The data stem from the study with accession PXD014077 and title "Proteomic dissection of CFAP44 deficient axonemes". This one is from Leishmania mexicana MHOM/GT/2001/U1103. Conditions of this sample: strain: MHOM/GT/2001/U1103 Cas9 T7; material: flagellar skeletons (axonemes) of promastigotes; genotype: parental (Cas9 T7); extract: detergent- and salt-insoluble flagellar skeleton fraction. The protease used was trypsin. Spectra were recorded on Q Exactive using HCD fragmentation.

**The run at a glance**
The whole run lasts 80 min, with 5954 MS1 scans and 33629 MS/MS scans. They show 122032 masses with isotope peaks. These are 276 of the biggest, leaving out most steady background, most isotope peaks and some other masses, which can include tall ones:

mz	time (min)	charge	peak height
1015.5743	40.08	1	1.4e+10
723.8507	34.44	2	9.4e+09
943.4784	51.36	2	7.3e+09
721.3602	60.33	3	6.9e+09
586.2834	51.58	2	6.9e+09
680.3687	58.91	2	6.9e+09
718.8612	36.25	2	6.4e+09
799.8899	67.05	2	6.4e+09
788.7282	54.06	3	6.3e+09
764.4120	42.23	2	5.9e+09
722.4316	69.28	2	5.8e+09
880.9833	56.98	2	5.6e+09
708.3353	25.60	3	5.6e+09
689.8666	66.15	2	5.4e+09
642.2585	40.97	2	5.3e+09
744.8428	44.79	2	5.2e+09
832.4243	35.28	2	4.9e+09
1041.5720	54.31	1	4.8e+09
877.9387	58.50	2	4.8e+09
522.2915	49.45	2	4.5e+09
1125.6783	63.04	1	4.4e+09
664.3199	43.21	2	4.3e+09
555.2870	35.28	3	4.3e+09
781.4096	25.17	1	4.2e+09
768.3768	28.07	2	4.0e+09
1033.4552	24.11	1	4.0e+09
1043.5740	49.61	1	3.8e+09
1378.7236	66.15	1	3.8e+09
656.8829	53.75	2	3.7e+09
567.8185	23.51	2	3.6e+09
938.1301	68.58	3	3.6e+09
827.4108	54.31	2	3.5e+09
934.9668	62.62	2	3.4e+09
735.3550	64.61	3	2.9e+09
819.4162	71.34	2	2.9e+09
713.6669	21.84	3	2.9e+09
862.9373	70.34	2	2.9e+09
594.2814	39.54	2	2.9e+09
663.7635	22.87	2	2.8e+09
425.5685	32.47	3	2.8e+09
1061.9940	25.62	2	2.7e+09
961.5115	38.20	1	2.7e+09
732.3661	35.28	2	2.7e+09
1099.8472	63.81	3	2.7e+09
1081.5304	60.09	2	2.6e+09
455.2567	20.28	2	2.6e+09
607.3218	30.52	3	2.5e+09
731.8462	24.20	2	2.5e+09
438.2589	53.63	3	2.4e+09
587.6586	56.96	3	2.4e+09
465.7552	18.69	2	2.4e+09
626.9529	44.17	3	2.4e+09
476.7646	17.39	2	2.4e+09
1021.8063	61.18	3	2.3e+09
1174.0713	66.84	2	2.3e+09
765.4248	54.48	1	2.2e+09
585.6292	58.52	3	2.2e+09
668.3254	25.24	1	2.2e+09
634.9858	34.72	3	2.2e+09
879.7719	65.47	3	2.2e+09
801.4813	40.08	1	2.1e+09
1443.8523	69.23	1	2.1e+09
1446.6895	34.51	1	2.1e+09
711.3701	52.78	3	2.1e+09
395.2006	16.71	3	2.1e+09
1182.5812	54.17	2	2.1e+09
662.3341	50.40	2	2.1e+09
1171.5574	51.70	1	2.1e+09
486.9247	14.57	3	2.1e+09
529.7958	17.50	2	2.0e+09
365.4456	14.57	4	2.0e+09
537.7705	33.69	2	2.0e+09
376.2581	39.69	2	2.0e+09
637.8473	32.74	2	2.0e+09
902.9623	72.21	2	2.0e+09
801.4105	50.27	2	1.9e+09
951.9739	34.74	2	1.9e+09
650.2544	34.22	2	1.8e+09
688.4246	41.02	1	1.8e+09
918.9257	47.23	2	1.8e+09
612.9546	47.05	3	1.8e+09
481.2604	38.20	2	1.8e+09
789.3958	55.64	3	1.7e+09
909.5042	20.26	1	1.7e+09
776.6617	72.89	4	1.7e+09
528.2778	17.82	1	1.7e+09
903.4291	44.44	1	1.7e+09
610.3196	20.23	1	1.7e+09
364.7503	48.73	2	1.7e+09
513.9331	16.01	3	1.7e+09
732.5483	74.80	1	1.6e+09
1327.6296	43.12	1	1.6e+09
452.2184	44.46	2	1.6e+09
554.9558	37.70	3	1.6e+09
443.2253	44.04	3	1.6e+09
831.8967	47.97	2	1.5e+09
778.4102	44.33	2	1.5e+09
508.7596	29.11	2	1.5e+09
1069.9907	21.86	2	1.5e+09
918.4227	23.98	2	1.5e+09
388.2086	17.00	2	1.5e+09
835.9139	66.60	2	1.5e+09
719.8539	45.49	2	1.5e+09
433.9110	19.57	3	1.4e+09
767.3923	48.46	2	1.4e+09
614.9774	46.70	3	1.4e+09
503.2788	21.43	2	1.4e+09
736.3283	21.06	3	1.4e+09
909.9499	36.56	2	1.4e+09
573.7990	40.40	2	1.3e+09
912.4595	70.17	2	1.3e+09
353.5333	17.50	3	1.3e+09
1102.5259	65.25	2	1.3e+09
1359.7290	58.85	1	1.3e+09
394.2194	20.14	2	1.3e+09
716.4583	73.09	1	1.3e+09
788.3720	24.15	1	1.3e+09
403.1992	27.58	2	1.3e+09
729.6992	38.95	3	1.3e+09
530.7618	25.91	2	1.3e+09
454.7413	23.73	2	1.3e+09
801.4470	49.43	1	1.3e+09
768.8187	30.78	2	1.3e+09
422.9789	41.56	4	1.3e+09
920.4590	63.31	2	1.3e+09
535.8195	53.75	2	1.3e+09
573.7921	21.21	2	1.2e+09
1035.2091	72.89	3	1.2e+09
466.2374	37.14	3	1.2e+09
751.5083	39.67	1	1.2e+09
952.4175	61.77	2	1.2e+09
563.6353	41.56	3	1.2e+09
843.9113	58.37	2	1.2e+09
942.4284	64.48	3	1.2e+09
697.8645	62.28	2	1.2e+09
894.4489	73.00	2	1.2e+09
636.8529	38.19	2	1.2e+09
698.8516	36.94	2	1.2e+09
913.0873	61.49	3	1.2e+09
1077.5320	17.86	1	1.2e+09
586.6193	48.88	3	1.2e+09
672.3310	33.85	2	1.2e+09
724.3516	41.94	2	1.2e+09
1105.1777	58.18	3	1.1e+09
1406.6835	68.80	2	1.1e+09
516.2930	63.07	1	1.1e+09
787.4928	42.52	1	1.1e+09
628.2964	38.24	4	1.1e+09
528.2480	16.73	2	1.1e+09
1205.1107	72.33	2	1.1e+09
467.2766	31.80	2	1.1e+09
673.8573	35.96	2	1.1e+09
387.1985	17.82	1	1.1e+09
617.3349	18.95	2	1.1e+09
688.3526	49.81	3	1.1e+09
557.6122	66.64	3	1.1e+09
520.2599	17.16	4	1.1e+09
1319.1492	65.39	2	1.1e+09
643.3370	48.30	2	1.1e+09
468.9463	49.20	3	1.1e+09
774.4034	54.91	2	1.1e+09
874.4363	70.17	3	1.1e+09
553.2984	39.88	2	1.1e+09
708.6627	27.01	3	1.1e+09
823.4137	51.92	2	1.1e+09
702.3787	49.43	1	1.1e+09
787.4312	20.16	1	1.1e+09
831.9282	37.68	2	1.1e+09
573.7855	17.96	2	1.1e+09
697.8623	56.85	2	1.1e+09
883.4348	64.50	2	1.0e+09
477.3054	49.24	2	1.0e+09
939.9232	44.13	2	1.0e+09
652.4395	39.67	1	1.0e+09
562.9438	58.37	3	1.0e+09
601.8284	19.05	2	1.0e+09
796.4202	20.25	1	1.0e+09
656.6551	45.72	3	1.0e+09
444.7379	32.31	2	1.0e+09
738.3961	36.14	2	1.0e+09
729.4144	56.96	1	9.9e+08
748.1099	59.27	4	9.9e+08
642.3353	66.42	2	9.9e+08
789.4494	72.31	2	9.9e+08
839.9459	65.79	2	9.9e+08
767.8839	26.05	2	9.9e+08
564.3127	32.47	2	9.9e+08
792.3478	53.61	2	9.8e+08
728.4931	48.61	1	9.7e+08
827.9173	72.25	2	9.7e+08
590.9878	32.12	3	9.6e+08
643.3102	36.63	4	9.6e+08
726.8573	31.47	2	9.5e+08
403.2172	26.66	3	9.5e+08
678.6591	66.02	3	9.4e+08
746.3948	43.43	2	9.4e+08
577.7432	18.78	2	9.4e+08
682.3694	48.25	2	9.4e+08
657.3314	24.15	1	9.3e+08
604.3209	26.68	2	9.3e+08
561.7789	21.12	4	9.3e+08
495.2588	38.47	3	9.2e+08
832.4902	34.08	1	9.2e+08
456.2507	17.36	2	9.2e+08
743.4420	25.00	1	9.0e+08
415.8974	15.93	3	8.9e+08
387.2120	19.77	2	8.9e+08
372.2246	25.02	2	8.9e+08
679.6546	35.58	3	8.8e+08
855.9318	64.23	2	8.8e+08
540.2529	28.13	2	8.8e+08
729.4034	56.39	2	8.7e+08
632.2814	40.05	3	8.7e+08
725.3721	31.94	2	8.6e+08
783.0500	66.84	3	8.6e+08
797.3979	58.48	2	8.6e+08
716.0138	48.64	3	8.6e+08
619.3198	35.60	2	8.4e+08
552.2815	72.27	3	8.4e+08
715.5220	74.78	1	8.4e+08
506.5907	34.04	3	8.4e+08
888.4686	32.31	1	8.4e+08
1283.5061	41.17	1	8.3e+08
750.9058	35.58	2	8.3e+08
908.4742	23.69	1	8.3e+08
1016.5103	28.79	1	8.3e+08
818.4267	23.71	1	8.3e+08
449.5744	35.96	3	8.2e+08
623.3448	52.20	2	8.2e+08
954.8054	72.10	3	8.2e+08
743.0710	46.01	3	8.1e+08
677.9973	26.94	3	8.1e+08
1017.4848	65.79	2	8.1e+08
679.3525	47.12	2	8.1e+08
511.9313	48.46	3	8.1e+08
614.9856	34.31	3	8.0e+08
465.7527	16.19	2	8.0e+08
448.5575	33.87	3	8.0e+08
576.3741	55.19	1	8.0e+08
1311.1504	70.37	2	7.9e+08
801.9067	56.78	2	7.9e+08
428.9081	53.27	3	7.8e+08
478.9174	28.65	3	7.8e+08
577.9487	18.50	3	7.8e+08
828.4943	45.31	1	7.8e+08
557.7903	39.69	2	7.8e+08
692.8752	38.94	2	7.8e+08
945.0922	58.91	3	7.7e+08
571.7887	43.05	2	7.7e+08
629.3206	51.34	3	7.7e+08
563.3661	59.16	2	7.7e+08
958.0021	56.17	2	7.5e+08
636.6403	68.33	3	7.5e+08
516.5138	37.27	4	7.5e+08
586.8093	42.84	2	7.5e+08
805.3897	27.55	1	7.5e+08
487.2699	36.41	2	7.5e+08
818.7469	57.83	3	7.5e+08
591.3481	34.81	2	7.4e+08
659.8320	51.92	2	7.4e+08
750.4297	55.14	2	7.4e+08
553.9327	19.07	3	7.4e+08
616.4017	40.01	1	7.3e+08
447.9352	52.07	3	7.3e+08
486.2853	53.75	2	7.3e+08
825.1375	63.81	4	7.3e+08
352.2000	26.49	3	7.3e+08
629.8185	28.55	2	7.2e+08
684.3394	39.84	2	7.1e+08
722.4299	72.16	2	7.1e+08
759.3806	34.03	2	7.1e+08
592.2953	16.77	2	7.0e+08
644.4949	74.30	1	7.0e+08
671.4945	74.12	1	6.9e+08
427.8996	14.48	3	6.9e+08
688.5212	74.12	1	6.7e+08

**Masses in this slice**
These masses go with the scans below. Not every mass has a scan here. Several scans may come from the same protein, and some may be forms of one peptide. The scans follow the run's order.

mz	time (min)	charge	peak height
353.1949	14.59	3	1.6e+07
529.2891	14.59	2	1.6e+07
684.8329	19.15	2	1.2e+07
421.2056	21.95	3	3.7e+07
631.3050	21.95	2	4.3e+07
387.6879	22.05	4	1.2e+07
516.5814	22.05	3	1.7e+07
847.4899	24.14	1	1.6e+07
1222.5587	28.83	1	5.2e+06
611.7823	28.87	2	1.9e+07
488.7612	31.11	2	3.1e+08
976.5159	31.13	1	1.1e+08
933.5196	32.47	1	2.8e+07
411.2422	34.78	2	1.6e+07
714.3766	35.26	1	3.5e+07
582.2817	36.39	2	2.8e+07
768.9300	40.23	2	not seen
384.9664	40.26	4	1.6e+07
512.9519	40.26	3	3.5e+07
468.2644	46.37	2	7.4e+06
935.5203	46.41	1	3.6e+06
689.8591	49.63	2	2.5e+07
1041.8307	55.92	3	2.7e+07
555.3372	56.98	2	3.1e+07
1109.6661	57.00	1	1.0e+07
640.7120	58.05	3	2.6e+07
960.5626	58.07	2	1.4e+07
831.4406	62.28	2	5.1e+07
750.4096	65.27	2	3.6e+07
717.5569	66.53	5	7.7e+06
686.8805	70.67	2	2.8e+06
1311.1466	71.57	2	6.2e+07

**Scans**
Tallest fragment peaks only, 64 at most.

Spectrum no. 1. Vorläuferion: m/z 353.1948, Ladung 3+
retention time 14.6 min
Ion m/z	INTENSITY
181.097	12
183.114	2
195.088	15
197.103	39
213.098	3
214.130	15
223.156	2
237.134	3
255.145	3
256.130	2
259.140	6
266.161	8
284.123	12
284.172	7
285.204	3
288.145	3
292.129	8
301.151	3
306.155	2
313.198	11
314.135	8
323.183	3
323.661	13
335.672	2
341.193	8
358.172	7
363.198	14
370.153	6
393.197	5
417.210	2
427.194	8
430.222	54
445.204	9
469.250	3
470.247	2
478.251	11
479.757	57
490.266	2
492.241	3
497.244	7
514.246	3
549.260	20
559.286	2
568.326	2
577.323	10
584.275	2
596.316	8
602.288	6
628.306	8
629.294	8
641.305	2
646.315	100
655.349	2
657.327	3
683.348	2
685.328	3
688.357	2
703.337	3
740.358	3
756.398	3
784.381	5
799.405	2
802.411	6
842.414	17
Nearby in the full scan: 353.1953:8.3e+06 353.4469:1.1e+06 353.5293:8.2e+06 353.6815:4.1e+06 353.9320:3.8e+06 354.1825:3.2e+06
Assignments: 214.130 int(GR), 259.140 y2-NH3, 284.123 int(PGE), 313.198 int(VGR), 323.661 y6 2+, 363.198 y3, 393.197 y7-NH3 2+, 430.222 y8 2+, 479.757 y9 2+, 492.241 y4, 549.260 y5, 628.306 y6-H2O, 629.294 y6-NH3, 646.315 y6, 802.411 y7, 842.414 y8-NH3
Rank 1: VVGRPGESTR
Confidence: strong, 90%
Source protein: Dynein heavy chain, cytoplasmic (LMXM_25_0980, E9AXH6)

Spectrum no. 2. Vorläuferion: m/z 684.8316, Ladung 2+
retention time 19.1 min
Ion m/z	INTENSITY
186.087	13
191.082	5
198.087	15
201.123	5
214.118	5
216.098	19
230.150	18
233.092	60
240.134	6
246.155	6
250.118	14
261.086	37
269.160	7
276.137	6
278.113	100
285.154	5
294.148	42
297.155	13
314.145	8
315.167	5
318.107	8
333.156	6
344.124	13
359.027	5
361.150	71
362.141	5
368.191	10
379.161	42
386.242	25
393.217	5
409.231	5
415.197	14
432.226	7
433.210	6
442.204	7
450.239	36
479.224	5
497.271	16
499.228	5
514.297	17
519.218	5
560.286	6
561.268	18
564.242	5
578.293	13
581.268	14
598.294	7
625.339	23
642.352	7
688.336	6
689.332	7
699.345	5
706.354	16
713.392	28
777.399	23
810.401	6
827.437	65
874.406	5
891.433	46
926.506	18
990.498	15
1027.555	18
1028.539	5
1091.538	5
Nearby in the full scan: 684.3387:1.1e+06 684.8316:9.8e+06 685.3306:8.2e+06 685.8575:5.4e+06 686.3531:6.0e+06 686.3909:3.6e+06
Assignments: 186.087 int(NA), 198.087 int(NT-H2O), 201.123 int(TV), 214.118 int(VN), 216.098 int(NT), 230.150 y2-CH4SO, 250.118 a2, 261.086 b2-NH3, 276.137 y2-H2O, 278.113 b2, 285.154 int(VNA), 294.148 y2, 297.155 int(NTV-H2O), 314.145 int(NAQ), 315.167 int(NTV), 361.150 b3-H2O, 379.161 b3, 386.242 y4-CH4SO, 393.217 y3, 432.226 y4-H2O, 433.210 y4-NH3, 442.204 int(NAQQ), 450.239 y4, 514.297 y5-CH4SO, 561.268 y5-NH3, 578.293 y5, 642.352 y6-CH4SO, 689.332 y6-NH3, 706.354 y6, 713.392 y7-CH4SO, 777.399 y7, 827.437 y8-CH4SO, 874.406 y8-NH3, 891.433 y8, 926.506 y9-CH4SO, 990.498 y9, 1027.555 y10-CH4SO, 1091.538 y10
Rank 1: YNTVNAQQGVM(ox)K
Confidence: very strong, 99%
Source protein: Dynein heavy chain, cytoplasmic (LMXM_25_0980, E9AXH6)

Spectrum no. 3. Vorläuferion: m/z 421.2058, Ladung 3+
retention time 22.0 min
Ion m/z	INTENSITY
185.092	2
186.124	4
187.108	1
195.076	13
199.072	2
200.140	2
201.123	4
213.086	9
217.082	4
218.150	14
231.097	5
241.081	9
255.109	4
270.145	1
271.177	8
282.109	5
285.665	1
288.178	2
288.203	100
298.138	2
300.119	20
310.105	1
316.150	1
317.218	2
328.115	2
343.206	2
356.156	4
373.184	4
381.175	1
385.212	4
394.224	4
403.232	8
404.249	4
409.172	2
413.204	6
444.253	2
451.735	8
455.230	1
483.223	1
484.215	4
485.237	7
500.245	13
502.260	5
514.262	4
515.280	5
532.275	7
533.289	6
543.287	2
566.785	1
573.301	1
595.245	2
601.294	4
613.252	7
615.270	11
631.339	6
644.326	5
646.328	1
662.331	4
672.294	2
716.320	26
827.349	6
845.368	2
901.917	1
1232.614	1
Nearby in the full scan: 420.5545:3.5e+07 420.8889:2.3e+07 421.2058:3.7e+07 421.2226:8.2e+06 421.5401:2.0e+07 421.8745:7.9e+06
Assignments: 199.072 int(TD-H2O), 217.082 int(TD), 231.097 a2, 241.081 b2-H2O, 271.177 y2-NH3, 288.203 y2, 373.184 int(TDR), 385.212 y3-H2O, 394.224 y6 2+, 403.232 y3, 451.735 y7 2+, 500.245 int(DRVE), 502.260 y8 2+, 514.262 y4-H2O, 532.275 y4, 566.785 y9 2+, 613.252 b5-H2O, 631.339 y5
Rank 1: EETDRVEDLR
Confidence: very strong, 99%
Source protein: Dynein heavy chain, cytoplasmic (LMXM_25_0980, E9AXH6)
Probable second peptide in the scan: GKPSDLEESVAK (3+), giving 186.124 b2, 218.150 y2, 317.218 y3, 404.249 y4, 485.237 b5, 533.289 y5, 662.331 y6

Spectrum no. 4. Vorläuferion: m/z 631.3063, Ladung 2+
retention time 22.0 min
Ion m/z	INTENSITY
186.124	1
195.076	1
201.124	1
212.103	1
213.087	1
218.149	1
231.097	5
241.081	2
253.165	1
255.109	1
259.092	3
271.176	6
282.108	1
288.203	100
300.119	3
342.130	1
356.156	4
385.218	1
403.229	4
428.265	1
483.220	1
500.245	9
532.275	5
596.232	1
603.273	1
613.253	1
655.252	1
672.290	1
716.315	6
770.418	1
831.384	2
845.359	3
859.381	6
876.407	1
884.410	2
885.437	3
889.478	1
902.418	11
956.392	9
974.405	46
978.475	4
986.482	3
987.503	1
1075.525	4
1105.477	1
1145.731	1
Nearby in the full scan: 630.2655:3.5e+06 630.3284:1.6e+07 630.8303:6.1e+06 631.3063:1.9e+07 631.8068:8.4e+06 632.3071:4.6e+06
Same neutral mass as scan 3, at another charge and at about the same time. Shared peaks include that scan's y2, y3 and y4.
Assignments: 231.097 a2, 241.081 b2-H2O, 259.092 b2, 271.176 y2-NH3, 288.203 y2, 342.130 b3-H2O, 385.218 y3-H2O, 403.229 y3, 500.245 int(DRVE), 532.275 y4, 613.253 b5-H2O, 770.418 y6-NH3, 831.384 a7, 859.381 b7, 885.437 y7-NH3, 956.392 b8-H2O, 974.405 b8, 986.482 y8-NH3
Rank 1: EETDRVEDLR
Confidence: strong, 90%
Source protein: Dynein heavy chain, cytoplasmic (LMXM_25_0980, E9AXH6)

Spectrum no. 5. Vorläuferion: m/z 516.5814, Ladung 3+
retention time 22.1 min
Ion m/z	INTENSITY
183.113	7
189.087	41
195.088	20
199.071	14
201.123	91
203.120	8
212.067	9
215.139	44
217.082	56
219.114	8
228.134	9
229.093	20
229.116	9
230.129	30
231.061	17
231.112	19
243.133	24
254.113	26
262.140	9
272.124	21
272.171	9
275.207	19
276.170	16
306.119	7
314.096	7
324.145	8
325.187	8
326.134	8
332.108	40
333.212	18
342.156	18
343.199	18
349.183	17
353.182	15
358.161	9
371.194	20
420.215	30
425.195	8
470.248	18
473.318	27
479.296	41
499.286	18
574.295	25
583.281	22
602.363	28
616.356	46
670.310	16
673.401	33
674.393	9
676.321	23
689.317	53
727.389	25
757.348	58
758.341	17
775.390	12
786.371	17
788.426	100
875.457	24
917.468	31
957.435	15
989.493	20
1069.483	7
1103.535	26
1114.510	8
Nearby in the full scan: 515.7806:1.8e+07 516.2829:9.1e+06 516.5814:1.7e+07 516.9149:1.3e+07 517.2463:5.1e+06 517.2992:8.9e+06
Assignments: 189.087 a2, 199.071 b2-H2O, 217.082 b2, 275.207 y2, 314.096 b3-H2O, 332.108 b3, 342.156 int(HGF), 470.248 int(HGFK), 479.296 y4, 616.356 y5, 727.389 y6-NH3, 875.457 y7, 989.493 y8, 1103.535 y9
Rank 1: TDDINNMQHGFKK
Confidence: very strong, 99%
Source protein: Dynein heavy chain, cytoplasmic (LMXM_25_0980, E9AXH6)
Probable second peptide in the scan: QFSSYASSR (2+), giving 349.183 y3, 583.281 y5, 670.310 y6, 757.348 y7

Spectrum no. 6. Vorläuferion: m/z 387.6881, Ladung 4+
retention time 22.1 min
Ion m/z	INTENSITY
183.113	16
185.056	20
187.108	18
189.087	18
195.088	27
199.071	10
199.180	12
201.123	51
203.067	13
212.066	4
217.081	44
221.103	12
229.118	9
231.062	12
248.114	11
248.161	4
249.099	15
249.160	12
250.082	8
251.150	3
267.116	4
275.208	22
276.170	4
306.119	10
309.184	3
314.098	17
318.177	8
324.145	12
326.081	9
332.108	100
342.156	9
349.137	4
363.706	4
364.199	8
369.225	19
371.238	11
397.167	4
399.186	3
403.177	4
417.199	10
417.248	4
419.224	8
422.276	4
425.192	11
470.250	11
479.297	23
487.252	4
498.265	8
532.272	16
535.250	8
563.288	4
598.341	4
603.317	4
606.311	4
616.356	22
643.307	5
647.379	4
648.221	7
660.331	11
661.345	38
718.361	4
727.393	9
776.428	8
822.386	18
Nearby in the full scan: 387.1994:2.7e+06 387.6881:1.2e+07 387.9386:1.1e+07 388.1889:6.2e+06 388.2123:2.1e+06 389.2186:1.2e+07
Same neutral mass as scan 5, at another charge and at about the same time. Shared peaks include that scan's b2, b3, y2, y4 and y5.
Assignments: 189.087 a2, 199.071 b2-H2O, 217.081 b2, 275.208 y2, 314.098 b3-H2O, 332.108 b3, 342.156 int(HGF), 364.199 y6-NH3 2+, 397.167 int(MQH), 422.276 y3, 470.250 int(HGFK), 479.297 y4, 616.356 y5, 727.393 y6-NH3
Rank 1: TDDINNMQHGFKK
Confidence: very strong, 99%
Source protein: Dynein heavy chain, cytoplasmic (LMXM_25_0980, E9AXH6)

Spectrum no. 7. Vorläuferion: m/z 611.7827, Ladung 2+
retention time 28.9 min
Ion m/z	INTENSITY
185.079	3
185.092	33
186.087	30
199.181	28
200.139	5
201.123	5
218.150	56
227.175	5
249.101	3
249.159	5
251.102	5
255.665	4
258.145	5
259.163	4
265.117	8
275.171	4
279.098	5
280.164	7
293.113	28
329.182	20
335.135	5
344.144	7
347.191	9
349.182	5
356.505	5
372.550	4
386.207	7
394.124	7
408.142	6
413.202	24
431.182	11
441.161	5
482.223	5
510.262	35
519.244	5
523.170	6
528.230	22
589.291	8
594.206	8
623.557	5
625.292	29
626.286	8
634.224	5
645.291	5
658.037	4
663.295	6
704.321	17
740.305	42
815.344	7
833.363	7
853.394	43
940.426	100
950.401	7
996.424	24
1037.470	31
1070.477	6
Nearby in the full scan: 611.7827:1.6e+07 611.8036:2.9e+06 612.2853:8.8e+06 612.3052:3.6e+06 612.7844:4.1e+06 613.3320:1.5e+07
Assignments: 185.092 int(PS), 186.087 b2, 200.139 y2-H2O, 201.123 y2-NH3, 218.150 y2, 251.102 int(DY-CO), 265.117 int(YE-CO), 279.098 int(DY), 293.113 int(YE), 329.182 y3-H2O, 344.144 int(LDD), 347.191 y3, 394.124 int(DDY), 408.142 int(DYE), 413.202 int(PSLD), 510.262 y4, 519.244 y9 2+, 523.170 int(DDYE), 528.230 int(PSLDD), 625.292 y5, 740.305 y6, 853.394 y7, 940.426 y8, 1037.470 y9
Rank 1: ANPSLDDYEAK
Confidence: very strong, 99%
Source protein: Dynein heavy chain, cytoplasmic (LMXM_25_0980, E9AXH6)

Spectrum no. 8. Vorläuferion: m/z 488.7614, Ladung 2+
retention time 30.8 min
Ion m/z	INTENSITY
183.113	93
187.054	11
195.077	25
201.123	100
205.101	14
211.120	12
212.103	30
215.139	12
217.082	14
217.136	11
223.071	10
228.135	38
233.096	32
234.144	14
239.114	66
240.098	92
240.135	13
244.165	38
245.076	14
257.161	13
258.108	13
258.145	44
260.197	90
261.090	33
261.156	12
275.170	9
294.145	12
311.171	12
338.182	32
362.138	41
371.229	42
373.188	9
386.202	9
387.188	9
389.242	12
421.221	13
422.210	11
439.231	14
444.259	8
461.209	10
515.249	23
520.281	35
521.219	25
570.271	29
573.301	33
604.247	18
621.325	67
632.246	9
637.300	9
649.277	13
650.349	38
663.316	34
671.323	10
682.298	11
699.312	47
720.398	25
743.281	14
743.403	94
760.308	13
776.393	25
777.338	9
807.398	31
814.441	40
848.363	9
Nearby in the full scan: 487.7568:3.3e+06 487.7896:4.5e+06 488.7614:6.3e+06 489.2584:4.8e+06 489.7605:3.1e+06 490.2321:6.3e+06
Assignments: 239.114 b2-H2O, 240.098 b2-NH3, 260.197 y2, 311.171 y5 2+, 338.182 b3-H2O, 362.138 int(TME), 371.229 y3-H2O, 389.242 y3, 439.231 b4-H2O, 461.209 int(VTME), 520.281 y4, 570.271 b5-H2O, 621.325 y5, 699.312 b6-H2O, 720.398 y6
Rank 1: QQVTMELK
Confidence: strong, 90%
Source protein: Uncharacterized protein (LMXM_19_1160, E9AS67)

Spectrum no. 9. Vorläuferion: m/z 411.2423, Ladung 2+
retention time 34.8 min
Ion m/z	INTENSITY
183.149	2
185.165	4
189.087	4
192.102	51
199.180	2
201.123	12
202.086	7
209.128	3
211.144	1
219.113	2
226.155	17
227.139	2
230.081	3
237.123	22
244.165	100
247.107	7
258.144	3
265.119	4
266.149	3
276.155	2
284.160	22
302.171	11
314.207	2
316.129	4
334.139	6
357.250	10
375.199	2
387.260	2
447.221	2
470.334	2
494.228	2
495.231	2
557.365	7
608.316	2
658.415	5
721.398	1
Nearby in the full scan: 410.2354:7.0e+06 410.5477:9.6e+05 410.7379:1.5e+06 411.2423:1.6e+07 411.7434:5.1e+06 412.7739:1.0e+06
Assignments: 183.149 int(IP-CO), 189.087 int(TS), 201.123 int(SI), 211.144 int(IP), 226.155 y2-H2O, 227.139 y2-NH3, 237.123 a2, 244.165 y2, 247.107 b2-H2O, 265.119 b2, 284.160 int(TSI-H2O), 302.171 int(TSI), 314.207 int(SII), 334.139 b3-H2O, 357.250 y3, 447.221 b4-H2O, 470.334 y4, 557.365 y5, 658.415 y6
Rank 1: YTSIIPK
Confidence: very strong, 99%
Source protein: Dynein heavy chain, cytoplasmic (LMXM_25_0980, E9AXH6)

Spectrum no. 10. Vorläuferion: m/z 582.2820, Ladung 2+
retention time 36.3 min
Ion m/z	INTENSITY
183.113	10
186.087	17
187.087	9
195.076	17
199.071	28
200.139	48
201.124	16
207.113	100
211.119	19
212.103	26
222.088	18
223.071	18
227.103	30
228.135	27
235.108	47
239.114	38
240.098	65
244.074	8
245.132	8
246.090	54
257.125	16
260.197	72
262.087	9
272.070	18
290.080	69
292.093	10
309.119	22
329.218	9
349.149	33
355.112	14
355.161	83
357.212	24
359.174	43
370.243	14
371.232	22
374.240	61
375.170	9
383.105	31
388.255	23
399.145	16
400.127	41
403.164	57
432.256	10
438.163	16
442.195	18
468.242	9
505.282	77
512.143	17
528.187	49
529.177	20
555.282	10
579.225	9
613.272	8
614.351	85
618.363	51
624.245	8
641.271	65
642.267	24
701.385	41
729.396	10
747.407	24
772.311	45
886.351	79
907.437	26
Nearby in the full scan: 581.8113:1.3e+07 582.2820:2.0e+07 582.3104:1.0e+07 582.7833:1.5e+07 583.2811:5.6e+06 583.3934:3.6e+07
Assignments: 200.139 int(NI-CO), 228.135 int(NI), 239.114 b2-H2O, 240.098 b2-NH3, 245.132 int(LM), 246.090 int(MN), 257.125 b2, 260.197 y2, 262.087 int(C(cam)E-CO), 272.070 int(C(cam)E-H2O), 290.080 int(C(cam)E), 357.212 y3-NH3, 359.174 int(LMN), 374.240 y3, 399.145 b3-H2O, 400.127 b3-NH3, 403.164 int(C(cam)EL), 505.282 y4, 528.187 b4-H2O, 618.363 y5, 641.271 b5-H2O, 729.396 y6-H2O, 747.407 y6, 772.311 b6-H2O, 886.351 b7-H2O, 907.437 y7
Rank 1: QQC(cam)ELMNIK
Confidence: very strong, 99%
Source protein: Dynein heavy chain, cytoplasmic (LMXM_25_0980, E9AXH6)
Probable second peptide in the scan: YANLSPEQLK (2+), giving 235.108 b2, 349.149 b3, 388.255 y3, 614.351 y5, 701.385 y6

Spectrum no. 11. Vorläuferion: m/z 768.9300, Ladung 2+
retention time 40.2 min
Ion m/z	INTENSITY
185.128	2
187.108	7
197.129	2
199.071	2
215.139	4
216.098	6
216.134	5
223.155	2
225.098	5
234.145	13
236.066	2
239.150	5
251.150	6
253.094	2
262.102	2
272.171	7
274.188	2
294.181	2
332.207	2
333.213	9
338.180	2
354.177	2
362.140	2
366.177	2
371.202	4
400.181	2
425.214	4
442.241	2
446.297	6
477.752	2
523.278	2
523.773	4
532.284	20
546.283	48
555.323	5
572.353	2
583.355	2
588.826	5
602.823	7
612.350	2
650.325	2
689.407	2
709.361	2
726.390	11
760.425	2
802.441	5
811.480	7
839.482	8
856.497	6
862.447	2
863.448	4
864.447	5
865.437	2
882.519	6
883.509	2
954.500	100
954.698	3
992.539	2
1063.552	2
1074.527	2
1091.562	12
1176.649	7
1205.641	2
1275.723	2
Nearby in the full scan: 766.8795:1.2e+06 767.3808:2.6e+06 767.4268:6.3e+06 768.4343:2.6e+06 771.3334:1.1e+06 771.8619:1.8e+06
Assignments: 185.128 int(AI), 187.108 int(VS), 216.134 y2-H2O, 223.155 int(HL-CO), 225.098 int(DH-CO), 234.145 y2, 239.150 b2-NH3, 251.150 int(HL), 253.094 int(DH), 333.213 y3, 354.177 b3-NH3, 366.177 int(LDH), 371.202 b3, 400.181 int(GNLD), 425.214 b4-NH3, 442.241 b4, 446.297 y4, 477.752 b9 2+, 546.283 b10 2+, 555.323 b5, 583.355 y5, 602.823 b11 2+, 612.350 b6, 709.361 b7-NH3, 726.390 b7, 760.425 precursor-NH3 2+, 811.480 a8, 839.482 b8, 954.500 b9, 1074.527 b10-NH3, 1091.562 b10
Rank 1: VRDAIGNLDHLVSK
Confidence: very strong, 99%
Source protein: Dynein heavy chain, cytoplasmic (LMXM_25_0980, E9AXH6)

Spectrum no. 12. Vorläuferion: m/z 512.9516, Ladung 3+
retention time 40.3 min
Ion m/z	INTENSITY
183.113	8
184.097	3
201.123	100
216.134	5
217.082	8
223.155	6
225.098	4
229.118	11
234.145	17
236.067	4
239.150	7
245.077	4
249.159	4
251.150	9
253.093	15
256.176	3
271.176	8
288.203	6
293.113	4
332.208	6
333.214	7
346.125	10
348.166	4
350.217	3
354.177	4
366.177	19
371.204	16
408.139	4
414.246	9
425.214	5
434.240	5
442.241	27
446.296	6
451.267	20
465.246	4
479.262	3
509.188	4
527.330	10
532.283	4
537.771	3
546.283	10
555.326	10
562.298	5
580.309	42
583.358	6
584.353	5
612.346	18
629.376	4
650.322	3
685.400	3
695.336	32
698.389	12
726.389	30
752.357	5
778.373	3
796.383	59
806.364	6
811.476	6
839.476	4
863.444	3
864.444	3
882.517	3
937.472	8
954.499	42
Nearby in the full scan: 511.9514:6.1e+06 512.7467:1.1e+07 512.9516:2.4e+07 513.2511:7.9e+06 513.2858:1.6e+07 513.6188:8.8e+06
Same neutral mass as scan 11, in a different charge state and at about the same time. Shared peaks include scan 11's b7, b8, b9, b10 2+, y2, y3, y4 and y5.
Assignments: 216.134 y2-H2O, 234.145 y2, 239.150 b2-NH3, 256.176 b2, 333.214 y3, 350.217 int(HLV), 354.177 b3-NH3, 366.177 int(LDH), 371.204 b3, 414.246 a4, 425.214 b4-NH3, 442.241 b4, 446.296 y4, 465.246 int(DHLV), 479.262 int(LDHL), 527.330 a5, 537.771 b10-NH3 2+, 546.283 b10 2+, 555.326 b5, 583.358 y5, 584.353 a6, 612.346 b6, 698.389 y6, 726.389 b7, 811.476 a8, 839.476 b8, 937.472 b9-NH3, 954.499 b9
Rank 1: VRDAIGNLDHLVSK
Confidence: strong, 90%
Source protein: Dynein heavy chain, cytoplasmic (LMXM_25_0980, E9AXH6)
Probable second peptide in the scan: DLTDEYIR (2+), giving 229.118 b2, 288.203 y2, 451.267 y3, 580.309 y4, 695.336 y5, 796.383 y6

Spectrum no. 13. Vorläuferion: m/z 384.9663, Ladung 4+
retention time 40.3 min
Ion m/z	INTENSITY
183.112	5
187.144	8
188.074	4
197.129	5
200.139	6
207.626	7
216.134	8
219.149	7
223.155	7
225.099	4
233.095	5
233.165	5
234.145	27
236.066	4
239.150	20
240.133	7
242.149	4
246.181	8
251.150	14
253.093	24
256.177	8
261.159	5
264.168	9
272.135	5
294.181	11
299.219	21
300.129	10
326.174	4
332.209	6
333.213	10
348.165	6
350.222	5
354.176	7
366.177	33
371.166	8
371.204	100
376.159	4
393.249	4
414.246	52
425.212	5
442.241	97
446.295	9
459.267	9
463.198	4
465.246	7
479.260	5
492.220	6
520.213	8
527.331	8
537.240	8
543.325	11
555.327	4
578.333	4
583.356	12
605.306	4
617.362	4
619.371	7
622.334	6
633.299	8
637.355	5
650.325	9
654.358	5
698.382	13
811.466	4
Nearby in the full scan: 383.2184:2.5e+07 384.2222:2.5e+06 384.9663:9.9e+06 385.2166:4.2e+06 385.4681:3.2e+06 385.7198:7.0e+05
The same neutral mass as scan 12, at another charge and at about the same time. Recurring here: scan 12's b3, b4, b5, y2, y3, y4, y5 and y6.
Assignments: 216.134 y2-H2O, 223.155 int(HL-CO), 225.099 int(DH-CO), 234.145 y2, 239.150 b2-NH3, 242.149 int(AIG), 251.150 int(HL), 253.093 int(DH), 256.177 b2, 272.135 int(RD), 333.213 y3, 354.176 b3-NH3, 366.177 int(LDH), 371.204 b3, 414.246 a4, 425.212 b4-NH3, 442.241 b4, 446.295 y4, 465.246 int(DHLV), 479.260 int(LDHL), 527.331 a5, 555.327 b5, 583.356 y5, 698.382 y6, 811.466 y7
Rank 1: VRDAIGNLDHLVSK
Confidence: very strong, 99%
Source protein: Dynein heavy chain, cytoplasmic (LMXM_25_0980, E9AXH6)

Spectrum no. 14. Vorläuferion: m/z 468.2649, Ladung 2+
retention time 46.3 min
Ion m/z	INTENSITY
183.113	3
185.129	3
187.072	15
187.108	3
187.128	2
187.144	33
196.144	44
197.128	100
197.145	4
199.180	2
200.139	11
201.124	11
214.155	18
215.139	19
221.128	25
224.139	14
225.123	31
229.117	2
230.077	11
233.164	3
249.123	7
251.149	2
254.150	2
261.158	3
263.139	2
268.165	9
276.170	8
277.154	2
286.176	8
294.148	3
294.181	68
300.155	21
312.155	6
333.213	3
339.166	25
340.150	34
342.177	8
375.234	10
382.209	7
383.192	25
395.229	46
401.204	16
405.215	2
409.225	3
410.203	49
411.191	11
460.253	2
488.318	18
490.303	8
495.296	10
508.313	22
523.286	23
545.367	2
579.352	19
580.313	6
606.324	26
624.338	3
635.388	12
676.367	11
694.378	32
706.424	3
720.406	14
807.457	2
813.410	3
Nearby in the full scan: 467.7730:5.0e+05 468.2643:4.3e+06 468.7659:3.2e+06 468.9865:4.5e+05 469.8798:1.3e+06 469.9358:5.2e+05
Assignments: 185.129 int(AL), 187.072 int(DA), 187.144 int(LT-CO), 197.128 int(LT-H2O), 201.124 int(LD-CO), 214.155 a2, 215.139 int(LT), 221.128 int(TF-CO), 224.139 b2-H2O, 225.123 b2-NH3, 229.117 int(LD), 249.123 int(TF), 268.165 int(ALT-H2O), 276.170 y2-H2O, 277.154 y2-NH3, 286.176 int(ALT), 294.181 y2, 300.155 int(LDA), 339.166 b3-H2O, 340.150 b3-NH3, 395.229 y3, 401.204 int(DALT), 410.203 b4-H2O, 411.191 b4-NH3, 490.303 y4-H2O, 508.313 y4, 523.286 b5-H2O, 579.352 y5, 624.338 b6-H2O, 676.367 y6-H2O, 694.378 y6, 807.457 y7
Rank 1: QLDALTFK
Confidence: very strong, 99%
Source protein: Dynein heavy chain, cytoplasmic (LMXM_25_0980, E9AXH6)

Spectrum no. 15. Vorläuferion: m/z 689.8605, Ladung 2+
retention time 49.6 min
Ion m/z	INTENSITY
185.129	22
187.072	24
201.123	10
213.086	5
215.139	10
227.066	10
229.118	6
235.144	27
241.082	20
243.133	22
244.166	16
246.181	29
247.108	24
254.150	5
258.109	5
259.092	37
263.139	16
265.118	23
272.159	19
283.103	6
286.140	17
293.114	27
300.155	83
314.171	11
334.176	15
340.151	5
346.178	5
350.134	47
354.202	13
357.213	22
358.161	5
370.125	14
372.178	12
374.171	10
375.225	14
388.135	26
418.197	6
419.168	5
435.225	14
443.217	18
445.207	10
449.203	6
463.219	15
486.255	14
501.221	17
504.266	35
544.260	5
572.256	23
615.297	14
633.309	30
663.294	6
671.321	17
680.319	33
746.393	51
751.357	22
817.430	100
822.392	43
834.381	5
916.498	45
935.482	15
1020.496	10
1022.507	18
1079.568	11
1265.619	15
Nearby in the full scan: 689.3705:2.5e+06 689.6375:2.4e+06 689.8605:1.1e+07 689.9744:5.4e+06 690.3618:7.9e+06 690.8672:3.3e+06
Assignments: 185.129 int(AL), 187.072 int(GE), 201.123 int(EV-CO), 215.139 int(LE-CO), 229.118 int(EV), 235.144 int(YV-CO), 241.082 int(EE-H2O), 243.133 int(LE), 246.181 y2, 259.092 int(EE), 263.139 int(YV), 265.118 int(EY-CO), 272.159 a3, 293.114 int(EY), 300.155 b3, 314.171 int(ALE), 334.176 int(YVA), 340.151 int(EEV-H2O), 350.134 int(GEY), 357.213 y3-H2O, 358.161 int(EEV), 370.125 int(EEE-H2O), 372.178 int(LEE), 375.225 y3, 388.135 int(EEE), 435.225 a4, 443.217 int(ALEE), 445.207 b4-H2O, 449.203 int(GEYV), 463.219 b4, 486.255 y4-H2O, 501.221 int(LEEE), 504.266 y4, 615.297 y5-H2O, 633.309 y5, 746.393 y6, 817.430 y7, 916.498 y8, 1079.568 y9, 1265.619 y11
Rank 1: LGEYVALEEEVK
Confidence: very strong, 99%
Source protein: Dynein heavy chain, cytoplasmic (LMXM_25_0980, E9AXH6)
Probable second peptide in the scan: LGDASIAAPFTC(cam)R (2+), giving 286.140 b3, 680.319 y5, 751.357 y6, 822.392 y7, 935.482 y8, 1022.507 y9

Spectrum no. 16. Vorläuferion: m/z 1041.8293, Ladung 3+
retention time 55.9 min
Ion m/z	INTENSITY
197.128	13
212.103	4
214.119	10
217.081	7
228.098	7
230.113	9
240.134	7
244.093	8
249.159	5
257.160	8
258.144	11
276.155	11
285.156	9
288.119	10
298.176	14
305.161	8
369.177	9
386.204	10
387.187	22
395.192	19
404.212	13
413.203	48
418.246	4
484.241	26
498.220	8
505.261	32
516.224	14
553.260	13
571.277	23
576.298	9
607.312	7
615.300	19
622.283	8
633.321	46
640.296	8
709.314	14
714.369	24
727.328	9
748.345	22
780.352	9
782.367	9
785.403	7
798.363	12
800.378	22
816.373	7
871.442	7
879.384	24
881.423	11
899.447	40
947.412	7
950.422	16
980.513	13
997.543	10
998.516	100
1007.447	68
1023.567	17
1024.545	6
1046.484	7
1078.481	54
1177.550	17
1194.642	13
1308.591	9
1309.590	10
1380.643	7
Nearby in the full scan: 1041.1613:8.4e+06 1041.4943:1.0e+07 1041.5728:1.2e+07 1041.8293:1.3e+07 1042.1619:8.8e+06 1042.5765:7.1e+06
Assignments: 197.128 int(VP), 212.103 int(TQ-H2O), 214.119 b3, 217.081 int(TD), 230.113 int(TQ), 244.093 int(DGA), 257.160 a4, 258.144 y2-H2O, 276.155 y2, 285.156 b4, 288.119 int(TDA), 298.176 int(PVT), 386.204 y3-H2O, 387.187 y3-NH3, 404.212 y3, 413.203 int(PVTD), 484.241 int(PVTDA), 505.261 y4, 576.298 y5, 615.300 int(PTSTEV), 633.321 y6, 748.345 y7, 782.367 b9-H2O, 800.378 b9, 879.384 y8, 899.447 b10, 950.422 y9, 980.513 b11-H2O, 998.516 b11, 1007.447 y10, 1078.481 y11, 1177.550 y12, 1194.642 b13, 1308.591 y13, 1309.590 y13 iso1
Rank 1: VGGAPTSTEVVPVTDASSSAMVAGAMDGATQEK as its M+2 isotope
Confidence: very strong, 99%
Source protein: Dynein heavy chain, cytoplasmic (LMXM_25_0980, E9AXH6)

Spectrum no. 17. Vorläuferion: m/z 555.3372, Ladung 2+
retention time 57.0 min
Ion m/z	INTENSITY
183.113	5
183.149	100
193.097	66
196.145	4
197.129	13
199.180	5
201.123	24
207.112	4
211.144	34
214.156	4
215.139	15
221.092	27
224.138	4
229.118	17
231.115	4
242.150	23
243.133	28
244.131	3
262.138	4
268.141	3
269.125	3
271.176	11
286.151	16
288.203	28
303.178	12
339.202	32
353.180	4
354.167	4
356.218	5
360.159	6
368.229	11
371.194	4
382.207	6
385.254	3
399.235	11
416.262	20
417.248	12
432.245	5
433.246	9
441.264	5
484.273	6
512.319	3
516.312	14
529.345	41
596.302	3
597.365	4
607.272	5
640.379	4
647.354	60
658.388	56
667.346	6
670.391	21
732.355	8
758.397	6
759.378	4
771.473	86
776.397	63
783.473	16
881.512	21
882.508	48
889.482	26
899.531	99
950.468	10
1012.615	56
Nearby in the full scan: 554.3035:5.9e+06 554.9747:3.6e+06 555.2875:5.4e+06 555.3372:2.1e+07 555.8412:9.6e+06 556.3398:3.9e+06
Assignments: 183.149 a2, 211.144 b2, 214.156 int(LQ-CO), 215.139 int(LE-CO), 242.150 int(LQ), 243.133 int(LE), 286.151 y2-NH3, 303.178 y2, 339.202 b3, 353.180 int(QLE-H2O), 356.218 int(LEL), 371.194 int(QLE), 399.235 y3-NH3, 416.262 y3, 441.264 y7-H2O 2+, 484.273 int(LQLE), 512.319 y4-NH3, 529.345 y4, 640.379 y5-H2O, 658.388 y5, 771.473 y6, 881.512 y7-H2O, 882.508 y7-NH3, 899.531 y7, 1012.615 y8
Rank 1: PLQLELLQR
Confidence: very strong, 99%
Source protein: Dynein heavy chain, cytoplasmic (LMXM_25_0980, E9AXH6)

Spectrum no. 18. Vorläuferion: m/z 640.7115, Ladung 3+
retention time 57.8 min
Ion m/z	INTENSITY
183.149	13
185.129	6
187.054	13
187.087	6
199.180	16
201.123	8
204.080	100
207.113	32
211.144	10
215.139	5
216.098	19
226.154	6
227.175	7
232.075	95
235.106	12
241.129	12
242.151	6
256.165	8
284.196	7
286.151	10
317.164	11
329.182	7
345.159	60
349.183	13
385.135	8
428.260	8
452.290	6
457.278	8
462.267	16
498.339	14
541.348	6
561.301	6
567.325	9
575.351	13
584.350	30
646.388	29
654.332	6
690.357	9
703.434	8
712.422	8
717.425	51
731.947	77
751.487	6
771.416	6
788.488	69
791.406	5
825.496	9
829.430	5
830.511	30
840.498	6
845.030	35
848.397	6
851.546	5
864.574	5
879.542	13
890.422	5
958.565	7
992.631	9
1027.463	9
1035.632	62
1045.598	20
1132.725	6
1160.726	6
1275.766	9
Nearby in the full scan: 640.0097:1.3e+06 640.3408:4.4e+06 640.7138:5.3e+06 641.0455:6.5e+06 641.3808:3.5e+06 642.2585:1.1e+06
Assignments: 183.149 int(PL-CO), 185.129 int(AI), 199.180 int(II-CO), 204.080 a2, 211.144 int(PL), 215.139 int(IT), 227.175 int(II), 232.075 b2, 242.151 int(LQ), 284.196 int(IIG), 286.151 y2-NH3, 317.164 a3, 345.159 b3, 428.260 int(GITR), 452.290 int(PLLQ), 567.325 y5-NH3, 584.350 y5, 703.434 y12 2+, 717.425 b13 2+, 731.947 y13 2+, 788.488 y14 2+, 825.496 y7, 845.030 y15 2+, 1035.632 y9
Rank 1: C(cam)AIIGITRPLLQPAIQR
Confidence: very strong, 99%
Source protein: Dynein heavy chain, cytoplasmic (LMXM_25_0980, E9AXH6)

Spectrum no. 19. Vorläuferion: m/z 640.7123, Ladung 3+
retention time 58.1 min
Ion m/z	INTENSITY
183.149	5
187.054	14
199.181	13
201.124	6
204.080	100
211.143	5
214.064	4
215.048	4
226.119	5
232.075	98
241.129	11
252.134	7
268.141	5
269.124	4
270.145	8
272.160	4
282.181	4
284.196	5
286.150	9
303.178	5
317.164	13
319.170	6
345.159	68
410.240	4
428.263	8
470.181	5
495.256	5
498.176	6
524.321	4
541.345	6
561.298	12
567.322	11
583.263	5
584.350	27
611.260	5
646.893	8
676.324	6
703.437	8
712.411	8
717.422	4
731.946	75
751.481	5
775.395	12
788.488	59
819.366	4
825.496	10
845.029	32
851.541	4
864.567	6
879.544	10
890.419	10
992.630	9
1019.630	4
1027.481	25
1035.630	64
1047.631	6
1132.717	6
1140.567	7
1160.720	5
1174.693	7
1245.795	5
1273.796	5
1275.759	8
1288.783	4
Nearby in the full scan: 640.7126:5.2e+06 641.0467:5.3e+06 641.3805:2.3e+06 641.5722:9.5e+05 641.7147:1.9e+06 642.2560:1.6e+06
The same precursor as scan 18 and at about the same time. Recurring here: that scan's b13 2+, y5, y7, y9, y12 2+, y13 2+, y14 2+ and y15 2+.
Assignments: 183.149 int(PL-CO), 204.080 a2, 211.143 int(PL), 214.064 b2-H2O, 226.119 int(QP), 232.075 b2, 272.160 int(GIT), 282.181 int(PAI), 284.196 int(IIG), 286.150 y2-NH3, 303.178 y2, 317.164 a3, 345.159 b3, 410.240 int(LQPA), 428.263 int(GITR), 567.322 y5-NH3, 584.350 y5, 646.893 y11 2+, 703.437 y12 2+, 712.411 y6, 717.422 b13 2+, 731.946 y13 2+, 788.488 y14 2+, 825.496 y7, 845.029 y15 2+, 1035.630 y9, 1275.759 y11-NH3
Rank 1: C(cam)AIIGITRPLLQPAIQR
Confidence: very strong, 99%
Source protein: Dynein heavy chain, cytoplasmic (LMXM_25_0980, E9AXH6)

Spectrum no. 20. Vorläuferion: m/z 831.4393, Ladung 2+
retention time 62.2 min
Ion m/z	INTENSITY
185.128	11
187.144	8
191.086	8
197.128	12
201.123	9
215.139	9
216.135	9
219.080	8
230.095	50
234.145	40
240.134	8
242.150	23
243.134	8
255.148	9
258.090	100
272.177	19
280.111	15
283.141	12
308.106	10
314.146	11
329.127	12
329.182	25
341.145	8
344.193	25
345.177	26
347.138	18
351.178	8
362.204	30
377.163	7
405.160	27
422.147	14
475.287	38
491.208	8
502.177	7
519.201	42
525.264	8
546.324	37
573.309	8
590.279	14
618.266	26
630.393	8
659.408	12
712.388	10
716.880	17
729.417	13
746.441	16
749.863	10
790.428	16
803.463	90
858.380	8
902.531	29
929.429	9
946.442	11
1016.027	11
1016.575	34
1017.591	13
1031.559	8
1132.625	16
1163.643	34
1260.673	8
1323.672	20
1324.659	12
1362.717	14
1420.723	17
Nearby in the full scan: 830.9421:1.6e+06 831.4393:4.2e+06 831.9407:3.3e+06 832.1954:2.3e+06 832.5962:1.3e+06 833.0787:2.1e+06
Assignments: 185.128 int(LA), 201.123 int(SL), 216.135 y2-H2O, 230.095 int(PC(cam)-CO), 234.145 y2, 242.150 b3, 258.090 int(PC(cam)), 280.111 int(C(cam)F-CO), 308.106 int(C(cam)F), 329.127 int(APC(cam)), 329.182 int(LQS), 344.193 y3-H2O, 345.177 y3-NH3, 362.204 y3, 405.160 int(PC(cam)F), 422.147 int(C(cam)FN), 475.287 y4, 519.201 int(PC(cam)FN), 546.324 y5, 659.408 y6, 729.417 y7-NH3, 746.441 y7, 803.463 y8, 902.531 y9, 1016.575 y10, 1163.643 y11, 1323.672 y12, 1420.723 y13
Rank 1: GLAPC(cam)FNVGSLALQSK
Confidence: very strong, 99%
Source protein: Dynein heavy chain, cytoplasmic (LMXM_25_0980, E9AXH6)

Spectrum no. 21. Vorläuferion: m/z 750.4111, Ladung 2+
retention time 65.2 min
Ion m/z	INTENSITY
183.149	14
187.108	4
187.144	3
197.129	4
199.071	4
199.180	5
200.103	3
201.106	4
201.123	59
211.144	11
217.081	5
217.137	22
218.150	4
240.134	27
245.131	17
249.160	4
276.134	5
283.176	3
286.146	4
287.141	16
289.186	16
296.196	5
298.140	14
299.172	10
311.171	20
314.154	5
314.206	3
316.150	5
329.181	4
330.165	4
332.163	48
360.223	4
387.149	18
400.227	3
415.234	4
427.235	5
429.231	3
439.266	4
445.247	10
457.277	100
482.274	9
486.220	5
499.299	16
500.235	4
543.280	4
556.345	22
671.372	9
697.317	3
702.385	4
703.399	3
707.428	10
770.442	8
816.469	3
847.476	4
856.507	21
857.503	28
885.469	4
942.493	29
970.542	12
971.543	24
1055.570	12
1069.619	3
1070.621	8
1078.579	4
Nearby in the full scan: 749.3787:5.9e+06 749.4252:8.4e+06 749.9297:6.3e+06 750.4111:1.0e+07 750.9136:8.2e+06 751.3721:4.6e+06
Assignments: 197.129 int(VP), 201.123 b2, 217.137 int(LM-CO), 218.150 y2, 240.134 int(PAA), 245.131 int(LM), 289.186 y3, 311.171 int(PAAA), 314.154 b3-H2O, 332.163 b3, 360.223 y4, 387.149 int(GDVD), 415.234 int(MLLG), 427.235 b4-H2O, 445.247 b4, 457.277 y5, 556.345 y6, 671.372 y7, 770.442 y8, 885.469 y9, 942.493 y10, 1055.570 y11
Rank 1: SLMLLGDVDVPAAAK
Confidence: very strong, 99%
Source protein: Dynein heavy chain, cytoplasmic (LMXM_25_0980, E9AXH6)

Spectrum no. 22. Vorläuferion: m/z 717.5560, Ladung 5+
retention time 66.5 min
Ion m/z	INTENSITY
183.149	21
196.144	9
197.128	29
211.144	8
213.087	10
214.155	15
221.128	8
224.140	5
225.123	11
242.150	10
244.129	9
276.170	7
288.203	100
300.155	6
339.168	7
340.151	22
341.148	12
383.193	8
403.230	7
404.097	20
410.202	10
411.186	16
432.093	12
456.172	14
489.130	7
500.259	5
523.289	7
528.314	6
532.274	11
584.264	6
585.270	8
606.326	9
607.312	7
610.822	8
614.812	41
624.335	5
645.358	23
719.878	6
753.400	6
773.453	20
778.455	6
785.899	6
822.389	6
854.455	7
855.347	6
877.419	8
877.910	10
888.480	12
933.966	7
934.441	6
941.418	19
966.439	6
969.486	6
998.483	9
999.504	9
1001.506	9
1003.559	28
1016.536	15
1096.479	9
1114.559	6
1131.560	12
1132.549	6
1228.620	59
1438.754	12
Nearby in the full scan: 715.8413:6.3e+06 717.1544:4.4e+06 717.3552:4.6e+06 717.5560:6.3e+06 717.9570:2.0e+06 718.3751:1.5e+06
Assignments: 183.149 int(PI-CO), 211.144 int(PI), 213.087 int(PD), 214.155 a2, 224.140 b2-H2O, 225.123 b2-NH3, 242.150 b2, 244.129 int(DK), 276.170 int(FK), 288.203 y2, 300.155 int(LDA), 339.168 b3-H2O, 340.151 b3-NH3, 341.148 int(PDQ), 403.230 y3, 411.186 b4-NH3, 456.172 int(PDQD), 500.259 y8-NH3 2+, 523.289 b5-H2O, 532.274 y4, 584.264 int(PDQDK), 585.270 int(PDQDK) iso1, 614.812 y10 2+, 624.335 b6-H2O, 645.358 y5, 719.878 y12 2+, 773.453 y6, 822.389 b14 2+, 877.419 b15-H2O 2+, 877.910 b15-NH3 2+, 888.480 y7, 933.966 b16-H2O 2+, 934.441 b16-NH3 2+, 998.483 b17-NH3 2+, 999.504 y8-NH3, 1016.536 y8, 1131.560 y9, 1228.620 y10, 1438.754 y12
Rank 1: QLDALTFKMEEEAHQLQMPIPDQDKLEDLR as its M+2 isotope
Confidence: very weak, 35%
Other candidates: QLDALTFKMEEEAHQLQ(deam)MPIPDQDKLEDLR as its M+1 isotope (very weak, 30%); QLDALTFKMEEEAHQ(deam)LQMPIPDQDKLEDLR as its M+1 isotope (very weak, 25%)
Source protein: Dynein heavy chain, cytoplasmic (LMXM_25_0980, E9AXH6)

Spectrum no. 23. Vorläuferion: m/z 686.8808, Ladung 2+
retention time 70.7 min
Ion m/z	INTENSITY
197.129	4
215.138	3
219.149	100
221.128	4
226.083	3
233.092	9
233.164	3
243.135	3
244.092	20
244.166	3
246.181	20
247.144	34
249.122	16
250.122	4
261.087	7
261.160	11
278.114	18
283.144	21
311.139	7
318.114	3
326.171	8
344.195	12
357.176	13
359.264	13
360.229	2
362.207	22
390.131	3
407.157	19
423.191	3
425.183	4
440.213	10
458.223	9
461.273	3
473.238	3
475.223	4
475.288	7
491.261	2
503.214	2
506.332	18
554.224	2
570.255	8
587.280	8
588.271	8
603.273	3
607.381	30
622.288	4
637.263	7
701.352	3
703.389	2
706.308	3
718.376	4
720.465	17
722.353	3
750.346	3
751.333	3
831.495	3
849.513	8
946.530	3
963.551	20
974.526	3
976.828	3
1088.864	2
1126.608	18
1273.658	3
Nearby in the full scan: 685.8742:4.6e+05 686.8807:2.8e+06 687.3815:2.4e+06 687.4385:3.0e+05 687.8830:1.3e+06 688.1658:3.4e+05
Assignments: 197.129 int(LT-H2O), 215.138 int(LT), 219.149 a2, 221.128 int(TF-CO), 226.083 int(NE-H2O), 233.164 int(FL-CO), 243.135 int(EL), 244.092 int(NE), 246.181 y2, 247.144 b2, 249.122 int(TF), 261.160 int(FL), 278.114 int(YN), 283.144 int(FY-CO), 311.139 int(FY), 344.195 int(LTF-H2O), 357.176 int(NEL), 359.264 y3, 360.229 int(FLV), 362.207 int(LTF), 407.157 int(YNE), 425.183 int(FYN), 458.223 int(NELT), 461.273 int(TFLV), 475.288 int(LTFL), 506.332 y4, 554.224 int(FYNE), 607.381 y5, 720.465 y6, 831.495 y7-H2O, 849.513 y7, 946.530 y8-NH3, 963.551 y8, 1126.608 y9
Rank 1: VFYNELTFLVK
Confidence: very strong, 99%
Source protein: Dynein heavy chain, cytoplasmic (LMXM_25_0980, E9AXH6)

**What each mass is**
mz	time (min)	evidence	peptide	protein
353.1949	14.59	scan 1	VVGRPGESTR	Dynein heavy chain, cytoplasmic (E9AXH6)
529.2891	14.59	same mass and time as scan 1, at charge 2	VVGRPGESTR	Dynein heavy chain, cytoplasmic (E9AXH6)
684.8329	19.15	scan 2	YNTVNAQQGVM(ox)K	Dynein heavy chain, cytoplasmic (E9AXH6)
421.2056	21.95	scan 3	EETDRVEDLR	Dynein heavy chain, cytoplasmic (E9AXH6)
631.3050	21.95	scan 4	EETDRVEDLR	Dynein heavy chain, cytoplasmic (E9AXH6)
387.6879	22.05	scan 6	TDDINNMQHGFKK	Dynein heavy chain, cytoplasmic (E9AXH6)
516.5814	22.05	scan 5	TDDINNMQHGFKK	Dynein heavy chain, cytoplasmic (E9AXH6)
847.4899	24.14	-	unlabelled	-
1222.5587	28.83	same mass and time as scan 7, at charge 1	ANPSLDDYEAK	Dynein heavy chain, cytoplasmic (E9AXH6)
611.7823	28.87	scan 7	ANPSLDDYEAK	Dynein heavy chain, cytoplasmic (E9AXH6)
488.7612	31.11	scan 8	QQVTMELK	Uncharacterized protein (E9AS67)
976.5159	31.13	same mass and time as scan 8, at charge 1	QQVTMELK	Uncharacterized protein (E9AS67)
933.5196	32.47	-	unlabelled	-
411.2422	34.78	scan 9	YTSIIPK	Dynein heavy chain, cytoplasmic (E9AXH6)
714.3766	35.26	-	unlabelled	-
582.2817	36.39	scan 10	QQC(cam)ELMNIK	Dynein heavy chain, cytoplasmic (E9AXH6)
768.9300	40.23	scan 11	VRDAIGNLDHLVSK	Dynein heavy chain, cytoplasmic (E9AXH6)
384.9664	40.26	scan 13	VRDAIGNLDHLVSK	Dynein heavy chain, cytoplasmic (E9AXH6)
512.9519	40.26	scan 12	VRDAIGNLDHLVSK	Dynein heavy chain, cytoplasmic (E9AXH6)
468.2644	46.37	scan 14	QLDALTFK	Dynein heavy chain, cytoplasmic (E9AXH6)
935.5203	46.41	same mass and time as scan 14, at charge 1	QLDALTFK	Dynein heavy chain, cytoplasmic (E9AXH6)
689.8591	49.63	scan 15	LGEYVALEEEVK	Dynein heavy chain, cytoplasmic (E9AXH6)
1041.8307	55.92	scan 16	VGGAPTSTEVVPVTDASSSAMVAGAMDGATQEK as its M+2 isotope	Dynein heavy chain, cytoplasmic (E9AXH6)
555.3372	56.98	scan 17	PLQLELLQR	Dynein heavy chain, cytoplasmic (E9AXH6)
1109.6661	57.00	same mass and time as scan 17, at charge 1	PLQLELLQR	Dynein heavy chain, cytoplasmic (E9AXH6)
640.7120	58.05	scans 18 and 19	C(cam)AIIGITRPLLQPAIQR	Dynein heavy chain, cytoplasmic (E9AXH6)
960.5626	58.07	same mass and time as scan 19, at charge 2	C(cam)AIIGITRPLLQPAIQR	Dynein heavy chain, cytoplasmic (E9AXH6)
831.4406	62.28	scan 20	GLAPC(cam)FNVGSLALQSK	Dynein heavy chain, cytoplasmic (E9AXH6)
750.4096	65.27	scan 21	SLMLLGDVDVPAAAK	Dynein heavy chain, cytoplasmic (E9AXH6)
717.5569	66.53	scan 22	QLDALTFKMEEEAHQLQMPIPDQDKLEDLR as its M+2 isotope (uncertain)	Dynein heavy chain, cytoplasmic (E9AXH6)
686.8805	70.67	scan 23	VFYNELTFLVK	Dynein heavy chain, cytoplasmic (E9AXH6)
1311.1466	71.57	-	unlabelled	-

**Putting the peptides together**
- Scans 1, 2, 3, 4, 5, 6, 7, 9, 10, 11, 12, 13, 14, 15, 16, 17, 18, 19, 20, 21, 22 and 23: 17 peptides of Dynein heavy chain, cytoplasmic (LMXM_25_0980, E9AXH6). These scans cover residues 752-766, 777-787, 792-818, 844-857, 901-909, 927-971, 1127-1174, 1193-1222, 1255-1271 and 1285-1297 of its 4702 residues.